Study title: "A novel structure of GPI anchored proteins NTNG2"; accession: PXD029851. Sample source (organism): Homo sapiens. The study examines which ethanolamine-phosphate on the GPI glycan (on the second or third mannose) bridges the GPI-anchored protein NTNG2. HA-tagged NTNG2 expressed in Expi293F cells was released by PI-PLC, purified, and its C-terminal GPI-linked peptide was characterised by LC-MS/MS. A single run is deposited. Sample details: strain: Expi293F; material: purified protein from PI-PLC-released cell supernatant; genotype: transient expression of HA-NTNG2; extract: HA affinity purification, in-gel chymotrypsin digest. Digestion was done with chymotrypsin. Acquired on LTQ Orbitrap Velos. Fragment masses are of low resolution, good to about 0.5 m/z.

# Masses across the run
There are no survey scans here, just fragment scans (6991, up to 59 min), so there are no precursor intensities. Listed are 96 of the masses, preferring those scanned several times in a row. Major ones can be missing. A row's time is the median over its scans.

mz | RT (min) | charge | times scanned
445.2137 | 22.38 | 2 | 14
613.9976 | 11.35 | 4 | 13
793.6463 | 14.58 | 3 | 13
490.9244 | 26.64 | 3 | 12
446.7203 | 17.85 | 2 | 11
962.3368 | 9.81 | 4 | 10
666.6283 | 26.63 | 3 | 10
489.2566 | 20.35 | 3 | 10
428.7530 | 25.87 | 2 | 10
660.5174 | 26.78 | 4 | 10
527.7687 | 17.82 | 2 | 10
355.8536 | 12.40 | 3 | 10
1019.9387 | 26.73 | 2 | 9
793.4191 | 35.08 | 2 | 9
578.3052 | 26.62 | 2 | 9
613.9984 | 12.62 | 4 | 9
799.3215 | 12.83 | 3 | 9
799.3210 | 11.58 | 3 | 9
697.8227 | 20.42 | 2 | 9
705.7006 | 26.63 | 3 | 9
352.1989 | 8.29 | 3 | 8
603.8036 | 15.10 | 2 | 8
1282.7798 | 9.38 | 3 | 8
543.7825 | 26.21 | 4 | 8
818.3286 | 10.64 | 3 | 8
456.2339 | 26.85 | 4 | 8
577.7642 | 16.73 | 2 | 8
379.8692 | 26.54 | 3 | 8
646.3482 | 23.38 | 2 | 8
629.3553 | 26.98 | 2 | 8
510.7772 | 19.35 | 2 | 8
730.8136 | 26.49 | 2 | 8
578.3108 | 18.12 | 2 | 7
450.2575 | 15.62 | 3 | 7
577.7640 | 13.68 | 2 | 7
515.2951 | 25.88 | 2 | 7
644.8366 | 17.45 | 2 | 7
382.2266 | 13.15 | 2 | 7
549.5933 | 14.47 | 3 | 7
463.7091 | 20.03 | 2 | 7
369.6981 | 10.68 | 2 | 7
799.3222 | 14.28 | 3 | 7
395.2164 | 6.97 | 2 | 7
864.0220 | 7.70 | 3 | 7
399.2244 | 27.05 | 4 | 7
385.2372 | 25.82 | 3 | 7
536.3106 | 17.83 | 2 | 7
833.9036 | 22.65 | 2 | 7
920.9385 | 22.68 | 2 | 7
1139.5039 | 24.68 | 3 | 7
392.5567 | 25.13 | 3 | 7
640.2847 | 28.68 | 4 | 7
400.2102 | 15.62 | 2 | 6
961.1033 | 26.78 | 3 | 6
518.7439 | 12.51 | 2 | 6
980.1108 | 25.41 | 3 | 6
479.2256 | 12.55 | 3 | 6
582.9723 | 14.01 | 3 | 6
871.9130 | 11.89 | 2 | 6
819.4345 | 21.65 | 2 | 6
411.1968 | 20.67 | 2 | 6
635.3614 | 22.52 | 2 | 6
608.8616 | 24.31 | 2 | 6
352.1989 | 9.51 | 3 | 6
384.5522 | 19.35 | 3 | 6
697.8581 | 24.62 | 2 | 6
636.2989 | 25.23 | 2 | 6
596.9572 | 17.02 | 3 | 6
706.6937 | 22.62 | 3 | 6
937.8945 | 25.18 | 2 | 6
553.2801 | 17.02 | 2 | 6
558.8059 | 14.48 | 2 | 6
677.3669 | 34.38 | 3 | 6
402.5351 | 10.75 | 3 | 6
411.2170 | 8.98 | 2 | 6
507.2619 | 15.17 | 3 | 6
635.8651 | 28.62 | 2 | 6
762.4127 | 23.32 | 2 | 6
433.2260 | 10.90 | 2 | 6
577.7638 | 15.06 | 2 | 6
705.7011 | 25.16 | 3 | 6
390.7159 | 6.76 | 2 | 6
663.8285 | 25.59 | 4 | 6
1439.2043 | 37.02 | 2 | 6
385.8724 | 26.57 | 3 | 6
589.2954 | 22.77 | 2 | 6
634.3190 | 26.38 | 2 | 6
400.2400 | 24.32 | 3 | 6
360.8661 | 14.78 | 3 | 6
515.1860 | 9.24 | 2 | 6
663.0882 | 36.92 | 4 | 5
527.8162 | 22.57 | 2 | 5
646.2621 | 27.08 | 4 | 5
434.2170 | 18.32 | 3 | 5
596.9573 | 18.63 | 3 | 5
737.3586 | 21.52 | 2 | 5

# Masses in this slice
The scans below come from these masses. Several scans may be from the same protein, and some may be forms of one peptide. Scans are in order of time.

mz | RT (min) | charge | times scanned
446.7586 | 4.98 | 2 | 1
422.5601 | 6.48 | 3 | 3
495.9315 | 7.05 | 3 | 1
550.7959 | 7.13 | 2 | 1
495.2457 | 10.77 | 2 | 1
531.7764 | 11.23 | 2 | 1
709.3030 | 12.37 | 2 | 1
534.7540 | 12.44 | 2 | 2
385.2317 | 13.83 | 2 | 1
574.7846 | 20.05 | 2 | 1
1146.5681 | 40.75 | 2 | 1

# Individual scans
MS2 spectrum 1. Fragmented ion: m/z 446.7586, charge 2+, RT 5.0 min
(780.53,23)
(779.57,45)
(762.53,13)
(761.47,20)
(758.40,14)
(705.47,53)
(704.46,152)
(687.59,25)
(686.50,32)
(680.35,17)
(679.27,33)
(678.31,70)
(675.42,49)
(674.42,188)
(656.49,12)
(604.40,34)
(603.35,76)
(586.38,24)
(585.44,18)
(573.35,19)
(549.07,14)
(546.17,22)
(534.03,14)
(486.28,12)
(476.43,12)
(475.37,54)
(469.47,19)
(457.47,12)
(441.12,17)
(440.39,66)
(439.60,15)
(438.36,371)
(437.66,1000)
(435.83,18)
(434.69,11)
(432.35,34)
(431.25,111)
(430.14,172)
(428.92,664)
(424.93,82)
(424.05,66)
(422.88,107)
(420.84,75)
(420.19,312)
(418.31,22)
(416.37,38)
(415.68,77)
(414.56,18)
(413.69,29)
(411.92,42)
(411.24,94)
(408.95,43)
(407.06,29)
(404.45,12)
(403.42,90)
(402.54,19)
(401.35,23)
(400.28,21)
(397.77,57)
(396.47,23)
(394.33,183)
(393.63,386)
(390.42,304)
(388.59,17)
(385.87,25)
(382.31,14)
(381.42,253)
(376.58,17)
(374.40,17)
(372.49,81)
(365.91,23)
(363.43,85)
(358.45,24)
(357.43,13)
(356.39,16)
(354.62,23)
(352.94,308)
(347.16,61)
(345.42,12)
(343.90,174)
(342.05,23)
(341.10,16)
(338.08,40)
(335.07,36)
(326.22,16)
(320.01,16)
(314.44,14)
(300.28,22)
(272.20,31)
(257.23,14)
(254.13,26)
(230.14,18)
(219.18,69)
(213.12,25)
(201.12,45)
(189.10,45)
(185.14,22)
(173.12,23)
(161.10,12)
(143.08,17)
Top candidate: STTQKKSL
ID confidence: 99%
What each peak is: 189.10 is b2; 201.12 is y2-H2O; 219.18 is y2; 272.20 is b3-H2O; 343.90 is y6-H2O 2+; 347.16 is y3; 352.94 is y6 2+; 381.42 is b7 2+; 394.33 is y7-H2O 2+; 400.28 is b4-H2O; 403.42 is y7 2+; 418.31 is b4; 437.66 is p-H2O 2+; 475.37 is y4; 476.43 is y4 M+1; 546.17 is b5; 586.38 is y5-NH3; 603.35 is y5; 604.40 is y5 M+1; 674.42 is b6; 675.42 is b6 M+1; 686.50 is y6-H2O; 704.46 is y6; 705.47 is y6 M+1

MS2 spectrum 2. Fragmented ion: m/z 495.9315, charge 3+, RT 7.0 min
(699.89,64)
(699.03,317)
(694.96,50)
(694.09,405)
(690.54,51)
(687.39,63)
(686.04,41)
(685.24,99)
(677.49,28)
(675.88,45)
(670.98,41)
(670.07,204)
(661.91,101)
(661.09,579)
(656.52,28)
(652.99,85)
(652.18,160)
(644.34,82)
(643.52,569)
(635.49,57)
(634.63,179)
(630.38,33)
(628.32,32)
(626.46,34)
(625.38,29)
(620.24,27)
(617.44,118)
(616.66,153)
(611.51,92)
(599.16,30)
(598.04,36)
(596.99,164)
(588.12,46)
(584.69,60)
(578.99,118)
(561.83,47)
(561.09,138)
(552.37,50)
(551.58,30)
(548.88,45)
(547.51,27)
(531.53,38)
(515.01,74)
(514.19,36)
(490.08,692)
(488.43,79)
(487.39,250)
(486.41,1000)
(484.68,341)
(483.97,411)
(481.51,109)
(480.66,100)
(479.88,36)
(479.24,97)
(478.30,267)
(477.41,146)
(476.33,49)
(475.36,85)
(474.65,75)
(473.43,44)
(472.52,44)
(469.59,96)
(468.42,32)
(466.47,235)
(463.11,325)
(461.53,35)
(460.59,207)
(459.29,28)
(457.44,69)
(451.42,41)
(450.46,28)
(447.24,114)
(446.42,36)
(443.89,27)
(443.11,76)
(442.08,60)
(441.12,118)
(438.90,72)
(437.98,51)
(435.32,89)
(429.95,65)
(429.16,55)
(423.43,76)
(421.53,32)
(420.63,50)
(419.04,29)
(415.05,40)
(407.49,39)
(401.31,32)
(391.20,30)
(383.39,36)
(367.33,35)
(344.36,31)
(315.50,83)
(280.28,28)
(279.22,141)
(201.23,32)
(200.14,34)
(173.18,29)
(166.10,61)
Top candidate: VTEKNINGHQAKF
ID confidence: 99%
What each peak is: 166.10 is y1; 441.12 is b12 3+ or b4-NH3; 463.11 is y12 3+; 475.36 is y4-H2O; 490.08 is p-H2O 3+; 578.99 is y10 2+; 596.99 is b11 2+; 630.38 is y5; 643.52 is y11 2+; 661.09 is b12 2+; 687.39 is y6; 694.09 is y12 2+

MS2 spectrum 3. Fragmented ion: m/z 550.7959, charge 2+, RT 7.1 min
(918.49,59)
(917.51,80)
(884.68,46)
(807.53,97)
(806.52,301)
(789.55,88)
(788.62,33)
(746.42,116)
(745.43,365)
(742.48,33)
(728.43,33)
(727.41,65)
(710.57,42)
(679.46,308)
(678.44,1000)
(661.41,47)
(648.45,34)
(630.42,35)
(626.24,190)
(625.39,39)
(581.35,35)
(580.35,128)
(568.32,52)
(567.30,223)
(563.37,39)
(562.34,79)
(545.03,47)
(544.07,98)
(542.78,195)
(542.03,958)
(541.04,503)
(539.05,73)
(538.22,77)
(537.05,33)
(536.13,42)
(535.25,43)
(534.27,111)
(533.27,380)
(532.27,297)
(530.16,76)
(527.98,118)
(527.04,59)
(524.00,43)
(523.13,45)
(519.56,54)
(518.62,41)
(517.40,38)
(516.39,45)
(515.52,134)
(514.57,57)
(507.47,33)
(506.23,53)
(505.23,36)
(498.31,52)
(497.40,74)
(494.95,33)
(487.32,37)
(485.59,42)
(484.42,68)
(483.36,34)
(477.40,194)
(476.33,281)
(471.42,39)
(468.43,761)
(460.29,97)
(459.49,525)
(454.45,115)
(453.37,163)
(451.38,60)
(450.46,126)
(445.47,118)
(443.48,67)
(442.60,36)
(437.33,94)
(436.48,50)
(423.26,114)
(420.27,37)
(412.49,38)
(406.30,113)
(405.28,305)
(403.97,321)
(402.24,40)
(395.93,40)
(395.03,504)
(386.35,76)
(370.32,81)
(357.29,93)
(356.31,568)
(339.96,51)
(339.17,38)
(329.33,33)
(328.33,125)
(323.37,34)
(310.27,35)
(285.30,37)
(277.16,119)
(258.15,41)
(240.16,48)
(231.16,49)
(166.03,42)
Top candidate: RGAAPPKQEF
ID confidence: 99%
What each peak is: 277.16 is y2-H2O; 285.30 is b3; 328.33 is a4; 339.17 is b4-NH3; 356.31 is b4; 357.29 is b4 M+1; 403.97 is b8 2+; 405.28 is y3-H2O; 406.30 is y3-H2O M+1; 423.26 is y3; 453.37 is b5; 468.43 is b9 2+; 532.27 is b6-H2O; 542.03 is p-H2O 2+; 630.42 is y5-H2O; 648.45 is y5; 661.41 is b7-NH3; 678.44 is b7; 679.46 is b7 M+1; 727.41 is y6-H2O; 745.43 is y6; 746.42 is y6 M+1; 789.55 is b8-NH3; 806.52 is b8; 807.53 is b8 M+1; 917.51 is b9-H2O

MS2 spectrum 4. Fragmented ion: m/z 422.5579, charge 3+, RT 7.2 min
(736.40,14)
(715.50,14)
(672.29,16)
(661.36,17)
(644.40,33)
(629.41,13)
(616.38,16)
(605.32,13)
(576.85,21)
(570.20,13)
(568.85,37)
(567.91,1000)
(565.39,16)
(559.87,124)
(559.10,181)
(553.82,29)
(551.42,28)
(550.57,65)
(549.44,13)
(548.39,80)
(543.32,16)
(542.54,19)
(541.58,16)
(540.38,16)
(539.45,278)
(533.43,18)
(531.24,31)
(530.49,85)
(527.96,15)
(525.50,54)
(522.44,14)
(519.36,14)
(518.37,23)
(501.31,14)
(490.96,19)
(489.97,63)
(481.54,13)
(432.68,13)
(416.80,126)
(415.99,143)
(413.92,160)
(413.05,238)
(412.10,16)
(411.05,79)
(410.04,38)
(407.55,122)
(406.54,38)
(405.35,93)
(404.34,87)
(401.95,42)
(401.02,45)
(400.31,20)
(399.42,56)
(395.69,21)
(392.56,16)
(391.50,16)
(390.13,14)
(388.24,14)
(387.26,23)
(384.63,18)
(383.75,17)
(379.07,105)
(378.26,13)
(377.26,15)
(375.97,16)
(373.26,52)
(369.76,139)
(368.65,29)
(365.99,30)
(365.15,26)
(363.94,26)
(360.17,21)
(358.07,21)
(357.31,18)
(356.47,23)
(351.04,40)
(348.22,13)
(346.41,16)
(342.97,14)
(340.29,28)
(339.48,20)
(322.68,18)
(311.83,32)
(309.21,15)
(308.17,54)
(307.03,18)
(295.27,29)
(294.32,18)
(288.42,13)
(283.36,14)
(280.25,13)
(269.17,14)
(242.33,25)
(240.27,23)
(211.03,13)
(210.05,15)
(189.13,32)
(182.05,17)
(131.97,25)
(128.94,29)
Top candidate: AVHQEGNKNVGL
ID confidence: 99%
What each peak is: 131.97 is y1; 189.13 is y2; 308.17 is b3; 311.83 is b6 2+; 368.65 is b7 2+; 379.07 is b11 3+; 415.99 is y8 2+; 530.49 is y5 or b10-H2O 2+; 539.45 is b10 2+ or y10-H2O 2+; 548.39 is y10 2+; 567.91 is b11 2+; 644.40 is y6

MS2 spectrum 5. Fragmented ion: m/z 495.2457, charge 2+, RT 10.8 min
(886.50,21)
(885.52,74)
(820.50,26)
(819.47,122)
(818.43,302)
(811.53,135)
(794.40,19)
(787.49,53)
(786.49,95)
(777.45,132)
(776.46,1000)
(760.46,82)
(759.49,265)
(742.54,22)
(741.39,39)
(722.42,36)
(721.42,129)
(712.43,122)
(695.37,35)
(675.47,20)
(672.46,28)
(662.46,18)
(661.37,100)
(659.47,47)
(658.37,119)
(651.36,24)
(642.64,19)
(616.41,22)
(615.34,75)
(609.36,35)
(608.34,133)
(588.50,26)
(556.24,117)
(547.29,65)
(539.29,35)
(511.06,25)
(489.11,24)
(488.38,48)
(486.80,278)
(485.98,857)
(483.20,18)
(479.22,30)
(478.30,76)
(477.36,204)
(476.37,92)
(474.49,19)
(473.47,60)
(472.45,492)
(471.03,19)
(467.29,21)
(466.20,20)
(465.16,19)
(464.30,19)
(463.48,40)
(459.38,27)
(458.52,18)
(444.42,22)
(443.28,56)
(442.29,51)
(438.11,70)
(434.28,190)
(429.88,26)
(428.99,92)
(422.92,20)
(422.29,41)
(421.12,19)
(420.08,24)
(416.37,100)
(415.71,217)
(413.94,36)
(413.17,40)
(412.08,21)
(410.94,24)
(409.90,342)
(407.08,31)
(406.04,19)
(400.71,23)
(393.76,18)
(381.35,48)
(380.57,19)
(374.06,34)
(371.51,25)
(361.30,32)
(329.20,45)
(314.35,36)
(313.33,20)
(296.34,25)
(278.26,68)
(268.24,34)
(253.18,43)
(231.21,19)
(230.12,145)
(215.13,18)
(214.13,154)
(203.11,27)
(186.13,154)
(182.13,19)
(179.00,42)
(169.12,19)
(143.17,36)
Top candidate: NVDNIRVC[Carbamidomethyl]
ID confidence: 99%
What each peak is: 179.00 is y1; 186.13 is a2; 214.13 is b2; 278.26 is y2; 329.20 is b3; 434.28 is y3; 443.28 is b4; 444.42 is b4 M+1; 485.98 is p-H2O 2+; 539.29 is b5-NH3; 547.29 is y4; 556.24 is b5; 661.37 is y5; 662.46 is y5 M+1; 695.37 is b6-NH3; 712.43 is b6; 776.46 is y6; 777.45 is y6 M+1; 811.53 is b7

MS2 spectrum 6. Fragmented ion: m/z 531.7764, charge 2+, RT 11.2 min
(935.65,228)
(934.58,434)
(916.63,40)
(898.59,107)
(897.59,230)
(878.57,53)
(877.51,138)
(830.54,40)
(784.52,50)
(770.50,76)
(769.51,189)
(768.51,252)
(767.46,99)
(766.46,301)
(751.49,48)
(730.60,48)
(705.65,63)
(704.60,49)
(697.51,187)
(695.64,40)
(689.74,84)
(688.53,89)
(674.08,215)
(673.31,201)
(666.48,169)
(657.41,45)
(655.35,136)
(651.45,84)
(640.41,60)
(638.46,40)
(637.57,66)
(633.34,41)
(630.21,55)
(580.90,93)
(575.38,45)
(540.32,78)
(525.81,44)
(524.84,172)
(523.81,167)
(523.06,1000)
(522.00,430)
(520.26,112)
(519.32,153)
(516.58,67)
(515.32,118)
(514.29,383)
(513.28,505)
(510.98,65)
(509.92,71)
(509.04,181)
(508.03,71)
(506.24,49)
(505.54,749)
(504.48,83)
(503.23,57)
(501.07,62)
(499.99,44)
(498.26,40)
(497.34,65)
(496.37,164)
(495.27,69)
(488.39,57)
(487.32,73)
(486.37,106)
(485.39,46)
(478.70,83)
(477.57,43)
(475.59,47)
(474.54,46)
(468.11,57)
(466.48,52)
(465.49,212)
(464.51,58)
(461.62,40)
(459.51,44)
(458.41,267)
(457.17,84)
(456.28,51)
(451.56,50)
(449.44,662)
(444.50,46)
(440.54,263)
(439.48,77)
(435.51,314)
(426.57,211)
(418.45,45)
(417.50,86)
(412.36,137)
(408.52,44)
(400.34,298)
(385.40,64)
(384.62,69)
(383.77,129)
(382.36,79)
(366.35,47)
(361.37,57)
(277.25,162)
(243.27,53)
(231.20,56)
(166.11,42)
Top candidate: KGPEKDIEF
ID confidence: 95%
What each peak is: 166.11 is y1; 277.25 is y2-H2O; 412.36 is b4; 449.44 is b8 2+; 523.06 is p-H2O 2+; 540.32 is b5; 633.34 is y5-H2O; 651.45 is y5; 655.35 is b6; 751.49 is b7-NH3; 768.51 is b7; 877.51 is y7; 878.57 is y7 M+1; 897.59 is b8; 898.59 is b8 M+1; 934.58 is y8; 935.65 is y8 M+1

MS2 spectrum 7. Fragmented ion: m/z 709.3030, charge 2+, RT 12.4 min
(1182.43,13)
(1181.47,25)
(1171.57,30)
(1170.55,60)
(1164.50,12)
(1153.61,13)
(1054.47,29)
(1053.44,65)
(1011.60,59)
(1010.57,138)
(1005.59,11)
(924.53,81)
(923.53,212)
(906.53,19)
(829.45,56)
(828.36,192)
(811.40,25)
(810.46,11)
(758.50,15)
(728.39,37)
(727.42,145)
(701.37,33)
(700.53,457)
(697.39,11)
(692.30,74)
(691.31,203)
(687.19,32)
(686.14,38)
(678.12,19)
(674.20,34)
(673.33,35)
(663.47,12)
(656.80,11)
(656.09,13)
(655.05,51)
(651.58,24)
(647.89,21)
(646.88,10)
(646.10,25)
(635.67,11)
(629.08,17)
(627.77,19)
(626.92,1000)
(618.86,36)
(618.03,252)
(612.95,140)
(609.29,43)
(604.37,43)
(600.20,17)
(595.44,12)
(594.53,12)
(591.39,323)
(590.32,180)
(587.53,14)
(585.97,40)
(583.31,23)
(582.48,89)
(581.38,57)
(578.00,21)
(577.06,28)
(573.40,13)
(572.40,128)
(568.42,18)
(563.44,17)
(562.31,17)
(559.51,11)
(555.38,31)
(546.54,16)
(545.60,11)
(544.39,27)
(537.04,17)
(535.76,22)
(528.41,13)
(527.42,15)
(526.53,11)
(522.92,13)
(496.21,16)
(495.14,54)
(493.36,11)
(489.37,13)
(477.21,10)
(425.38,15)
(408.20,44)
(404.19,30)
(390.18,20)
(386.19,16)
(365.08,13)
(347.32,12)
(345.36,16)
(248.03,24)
Top candidate: C[Carbamidomethyl]SC[Carbamidomethyl]SPVHPQQAF
ID confidence: 99%
What each peak is: 248.03 is b2; 408.20 is b3; 495.14 is b4; 496.21 is b4 M+1; 572.40 is y5-H2O; 582.48 is b10-H2O 2+; 585.97 is y10 2+; 590.32 is y5; 591.39 is b10 2+; 618.03 is b11-H2O 2+; 626.92 is b11 2+; 673.33 is b6-H2O; 691.31 is b6; 692.30 is b6 M+1; 700.53 is p-H2O 2+; 727.42 is y6; 728.39 is y6 M+1; 828.36 is b7; 829.45 is b7 M+1; 923.53 is y8; 924.53 is y8 M+1; 1010.57 is y9; 1011.60 is y9 M+1; 1053.44 is b9; 1054.47 is b9 M+1; 1170.55 is y10; 1171.57 is y10 M+1; 1181.47 is b10; 1182.43 is b10 M+1

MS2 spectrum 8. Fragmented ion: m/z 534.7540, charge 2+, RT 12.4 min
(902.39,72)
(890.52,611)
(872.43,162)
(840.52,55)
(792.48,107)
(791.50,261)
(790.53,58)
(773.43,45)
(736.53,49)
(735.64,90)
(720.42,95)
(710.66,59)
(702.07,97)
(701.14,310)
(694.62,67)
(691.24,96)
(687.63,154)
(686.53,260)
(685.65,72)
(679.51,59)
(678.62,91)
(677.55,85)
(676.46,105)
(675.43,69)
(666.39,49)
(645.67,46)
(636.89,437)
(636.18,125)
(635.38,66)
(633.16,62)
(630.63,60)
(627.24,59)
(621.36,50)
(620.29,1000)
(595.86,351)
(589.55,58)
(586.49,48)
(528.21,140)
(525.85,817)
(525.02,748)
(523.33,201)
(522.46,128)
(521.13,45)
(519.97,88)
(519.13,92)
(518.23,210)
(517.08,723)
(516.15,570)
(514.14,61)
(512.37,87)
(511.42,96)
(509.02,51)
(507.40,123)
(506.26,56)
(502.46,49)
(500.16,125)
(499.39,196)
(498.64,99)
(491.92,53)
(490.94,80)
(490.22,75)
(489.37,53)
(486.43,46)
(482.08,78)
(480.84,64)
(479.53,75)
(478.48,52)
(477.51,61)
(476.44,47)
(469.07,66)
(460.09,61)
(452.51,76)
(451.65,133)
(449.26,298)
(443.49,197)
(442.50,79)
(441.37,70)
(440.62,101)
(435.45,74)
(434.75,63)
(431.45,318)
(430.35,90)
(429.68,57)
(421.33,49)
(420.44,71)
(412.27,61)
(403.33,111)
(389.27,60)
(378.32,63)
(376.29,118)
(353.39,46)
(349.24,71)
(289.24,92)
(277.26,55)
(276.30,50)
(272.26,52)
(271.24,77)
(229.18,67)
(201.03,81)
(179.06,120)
Top candidate: IYTAPSSAVC[Carbamidomethyl]
ID confidence: 99%
What each peak is: 179.06 is y1; 277.26 is b2; 349.24 is y3; 378.32 is b3; 449.26 is b4; 523.33 is y5; 525.85 is p-H2O 2+; 620.29 is y6; 621.36 is y6 M+1; 691.24 is y7; 720.42 is b7; 773.43 is b8-H2O; 791.50 is b8; 872.43 is b9-H2O; 890.52 is b9

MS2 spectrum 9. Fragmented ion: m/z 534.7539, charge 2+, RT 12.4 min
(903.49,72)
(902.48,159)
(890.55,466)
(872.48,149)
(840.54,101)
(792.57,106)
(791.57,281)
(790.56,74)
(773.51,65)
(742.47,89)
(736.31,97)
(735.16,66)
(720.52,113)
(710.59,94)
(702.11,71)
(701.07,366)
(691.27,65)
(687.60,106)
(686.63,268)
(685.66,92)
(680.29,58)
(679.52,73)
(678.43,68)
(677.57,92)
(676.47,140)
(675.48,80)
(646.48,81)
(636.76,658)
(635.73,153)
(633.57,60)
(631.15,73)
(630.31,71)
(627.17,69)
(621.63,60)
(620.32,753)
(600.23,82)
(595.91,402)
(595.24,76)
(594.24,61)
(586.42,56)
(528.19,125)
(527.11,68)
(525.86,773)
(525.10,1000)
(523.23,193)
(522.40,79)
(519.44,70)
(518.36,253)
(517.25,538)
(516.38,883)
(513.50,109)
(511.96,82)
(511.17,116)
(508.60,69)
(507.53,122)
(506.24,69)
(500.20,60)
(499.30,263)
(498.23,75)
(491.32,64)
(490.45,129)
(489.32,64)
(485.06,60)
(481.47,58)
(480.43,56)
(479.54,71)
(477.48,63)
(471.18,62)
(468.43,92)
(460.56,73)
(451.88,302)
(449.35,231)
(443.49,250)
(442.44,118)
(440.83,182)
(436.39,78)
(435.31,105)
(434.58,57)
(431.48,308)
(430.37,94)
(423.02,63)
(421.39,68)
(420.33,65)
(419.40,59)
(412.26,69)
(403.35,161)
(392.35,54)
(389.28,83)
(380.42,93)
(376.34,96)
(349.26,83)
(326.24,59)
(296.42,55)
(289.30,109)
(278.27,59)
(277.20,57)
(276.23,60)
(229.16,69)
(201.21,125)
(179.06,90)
Same precursor as scan 8 and at about the same time. The peaks in common include that scan's b4, b7, b8, b9, y1, y3, y5 and y6.
Top candidate: IYTAPSSAVC[Carbamidomethyl]
ID confidence: 99%
What each peak is: 179.06 is y1; 278.27 is y2; 349.26 is y3; 421.39 is a4; 449.35 is b4; 523.23 is y5; 620.32 is y6; 720.52 is b7; 773.51 is b8-H2O; 791.57 is b8; 872.48 is b9-H2O; 890.55 is b9

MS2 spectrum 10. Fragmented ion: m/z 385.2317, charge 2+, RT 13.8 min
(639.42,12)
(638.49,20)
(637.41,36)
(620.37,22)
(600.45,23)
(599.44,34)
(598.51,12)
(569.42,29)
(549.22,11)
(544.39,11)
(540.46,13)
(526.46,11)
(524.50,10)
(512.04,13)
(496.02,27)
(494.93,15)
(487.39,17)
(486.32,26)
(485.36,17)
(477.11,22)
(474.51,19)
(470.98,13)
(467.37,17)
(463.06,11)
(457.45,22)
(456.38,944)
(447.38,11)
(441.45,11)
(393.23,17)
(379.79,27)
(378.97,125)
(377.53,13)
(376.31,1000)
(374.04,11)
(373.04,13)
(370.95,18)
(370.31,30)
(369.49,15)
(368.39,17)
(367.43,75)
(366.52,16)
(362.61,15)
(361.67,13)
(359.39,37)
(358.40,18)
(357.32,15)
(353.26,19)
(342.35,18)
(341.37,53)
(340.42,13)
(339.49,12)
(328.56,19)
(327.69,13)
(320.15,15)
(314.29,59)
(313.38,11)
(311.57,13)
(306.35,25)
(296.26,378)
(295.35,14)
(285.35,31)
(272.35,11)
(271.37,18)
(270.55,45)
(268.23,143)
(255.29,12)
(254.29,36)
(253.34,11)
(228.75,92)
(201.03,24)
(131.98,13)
Top candidate: EAIPRAL
ID confidence: 90%
What each peak is: 201.03 is b2; 228.75 is y4 2+; 285.35 is y5 2+; 296.26 is b3-H2O; 314.29 is b3; 341.37 is y3-H2O; 359.39 is y3; 376.31 is p-H2O 2+; 456.38 is y4; 457.45 is y4 M+1; 569.42 is y5; 620.37 is b6-H2O

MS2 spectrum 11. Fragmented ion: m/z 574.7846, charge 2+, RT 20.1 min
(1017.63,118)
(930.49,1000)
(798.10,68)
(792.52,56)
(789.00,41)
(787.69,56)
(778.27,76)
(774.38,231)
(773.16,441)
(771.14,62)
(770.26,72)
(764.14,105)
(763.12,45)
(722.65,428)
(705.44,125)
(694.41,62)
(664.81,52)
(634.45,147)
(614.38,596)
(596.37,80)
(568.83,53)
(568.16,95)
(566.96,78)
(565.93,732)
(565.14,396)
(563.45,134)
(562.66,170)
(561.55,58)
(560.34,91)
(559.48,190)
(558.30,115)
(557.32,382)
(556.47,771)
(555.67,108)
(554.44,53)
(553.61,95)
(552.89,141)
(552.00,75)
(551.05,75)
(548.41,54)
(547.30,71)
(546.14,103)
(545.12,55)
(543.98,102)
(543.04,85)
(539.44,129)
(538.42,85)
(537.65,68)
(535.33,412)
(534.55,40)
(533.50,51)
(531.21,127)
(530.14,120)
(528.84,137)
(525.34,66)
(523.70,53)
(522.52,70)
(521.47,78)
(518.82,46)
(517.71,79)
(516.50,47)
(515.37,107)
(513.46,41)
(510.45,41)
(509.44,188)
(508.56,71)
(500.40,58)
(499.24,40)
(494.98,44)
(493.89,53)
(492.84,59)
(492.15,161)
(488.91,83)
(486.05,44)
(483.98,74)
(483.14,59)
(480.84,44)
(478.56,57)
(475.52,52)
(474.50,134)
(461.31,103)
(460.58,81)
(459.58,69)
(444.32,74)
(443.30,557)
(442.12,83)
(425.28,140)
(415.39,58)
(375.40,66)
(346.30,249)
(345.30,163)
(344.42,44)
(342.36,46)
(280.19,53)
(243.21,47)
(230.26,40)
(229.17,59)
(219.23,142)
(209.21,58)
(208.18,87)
Top candidate: TAPSSAVC[Carbamidomethyl]GVSL
ID confidence: 99%
What each peak is: 219.23 is y2; 375.40 is y4; 444.32 is b5; 515.37 is b6; 516.50 is b6 M+1; 535.33 is y5; 565.93 is p-H2O 2+; 596.37 is b7-H2O; 614.38 is b7; 634.45 is y6; 705.44 is y7; 792.52 is y8; 930.49 is b10; 1017.63 is b11

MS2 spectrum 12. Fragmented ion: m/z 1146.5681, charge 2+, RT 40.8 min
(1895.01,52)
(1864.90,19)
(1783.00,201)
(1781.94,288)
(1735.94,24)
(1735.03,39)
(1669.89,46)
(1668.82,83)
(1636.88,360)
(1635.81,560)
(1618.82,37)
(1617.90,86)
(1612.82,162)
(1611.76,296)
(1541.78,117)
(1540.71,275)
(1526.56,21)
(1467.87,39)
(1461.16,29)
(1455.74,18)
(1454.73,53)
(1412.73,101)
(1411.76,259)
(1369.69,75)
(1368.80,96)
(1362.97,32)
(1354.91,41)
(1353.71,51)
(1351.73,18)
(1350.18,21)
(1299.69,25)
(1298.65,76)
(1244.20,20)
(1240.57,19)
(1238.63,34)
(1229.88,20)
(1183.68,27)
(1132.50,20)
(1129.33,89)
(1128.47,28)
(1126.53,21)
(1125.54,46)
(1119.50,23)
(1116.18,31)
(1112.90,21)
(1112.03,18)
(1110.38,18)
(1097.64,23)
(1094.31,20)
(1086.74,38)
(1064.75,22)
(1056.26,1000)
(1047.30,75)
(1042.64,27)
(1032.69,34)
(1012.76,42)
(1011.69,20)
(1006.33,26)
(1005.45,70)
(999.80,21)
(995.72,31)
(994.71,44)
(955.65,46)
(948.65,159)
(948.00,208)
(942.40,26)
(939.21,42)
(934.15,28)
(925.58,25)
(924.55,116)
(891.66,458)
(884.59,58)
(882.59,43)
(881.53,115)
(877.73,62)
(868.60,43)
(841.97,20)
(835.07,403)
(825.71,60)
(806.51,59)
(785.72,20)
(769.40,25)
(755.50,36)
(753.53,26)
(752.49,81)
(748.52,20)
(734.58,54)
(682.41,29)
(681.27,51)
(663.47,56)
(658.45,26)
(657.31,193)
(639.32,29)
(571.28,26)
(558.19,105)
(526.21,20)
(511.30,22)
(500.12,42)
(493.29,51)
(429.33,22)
Top candidate: DIEAEVPAVKDMLEAGILDTY
ID confidence: 99%
What each peak is: 429.33 is b4; 493.29 is y4-H2O; 511.30 is y4; 558.19 is b5; 639.32 is b6-H2O; 657.31 is b6; 658.45 is b6 M+1; 681.27 is y6; 682.41 is y6 M+1; 752.49 is y7; 753.53 is y7 M+1; 835.07 is b16 2+; 881.53 is y8; 882.59 is y8 M+1; 891.66 is b17 2+; 924.55 is b9; 925.58 is b9 M+1; 948.00 is b18 2+; 1032.69 is y19 2+; 1056.26 is b20 2+; 1125.54 is y10; 1126.53 is y10 M+1; 1240.57 is y11; 1298.65 is b12; 1299.69 is b12 M+1; 1368.80 is y12; 1369.69 is y12 M+1; 1411.76 is b13; 1412.73 is b13 M+1; 1467.87 is y13; 1540.71 is b14; 1541.78 is b14 M+1; 1611.76 is b15; 1612.82 is b15 M+1; 1617.90 is y15-H2O; 1635.81 is y15; 1636.88 is y15 M+1; 1668.82 is b16; 1669.89 is b16 M+1; 1735.03 is y16; 1735.94 is y16 M+1; 1781.94 is b17; 1783.00 is b17 M+1; 1895.01 is b18

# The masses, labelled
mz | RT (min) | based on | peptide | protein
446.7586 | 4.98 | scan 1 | STTQKKSL | TIMP2
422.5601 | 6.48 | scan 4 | AVHQEGNKNVGL | CCT8
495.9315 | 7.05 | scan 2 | VTEKNINGHQAKF | TIMP2
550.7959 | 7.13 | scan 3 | RGAAPPKQEF | TIMP2
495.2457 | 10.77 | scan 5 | NVDNIRVC[Carbamidomethyl] | CCT8
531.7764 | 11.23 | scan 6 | KGPEKDIEF | TIMP2
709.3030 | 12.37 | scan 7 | C[Carbamidomethyl]SC[Carbamidomethyl]SPVHPQQAF | TIMP2
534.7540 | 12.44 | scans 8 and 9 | IYTAPSSAVC[Carbamidomethyl] | TIMP2
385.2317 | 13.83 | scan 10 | EAIPRAL | CCT8 (or a close relative)
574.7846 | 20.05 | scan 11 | TAPSSAVC[Carbamidomethyl]GVSL | TIMP2
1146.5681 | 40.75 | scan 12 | DIEAEVPAVKDMLEAGILDTY | CCT8

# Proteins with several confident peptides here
- Scans 1, 2, 3, 6, 7, 8, 9 and 11: 7 peptides of Metalloproteinase inhibitor 2 (TIMP2, P16035). These scans cover residues 27-38, 80-102, 137-144, 178-190 and 205-214 of its 220 residues.
- Scans 4, 5, 10 and 12: 4 peptides of T-complex protein 1 subunit theta (CCT8, P50990). These scans cover residues 198-205, 446-452 and 469-501 of its 548 residues. 1 of the peptides could also come from a close relative.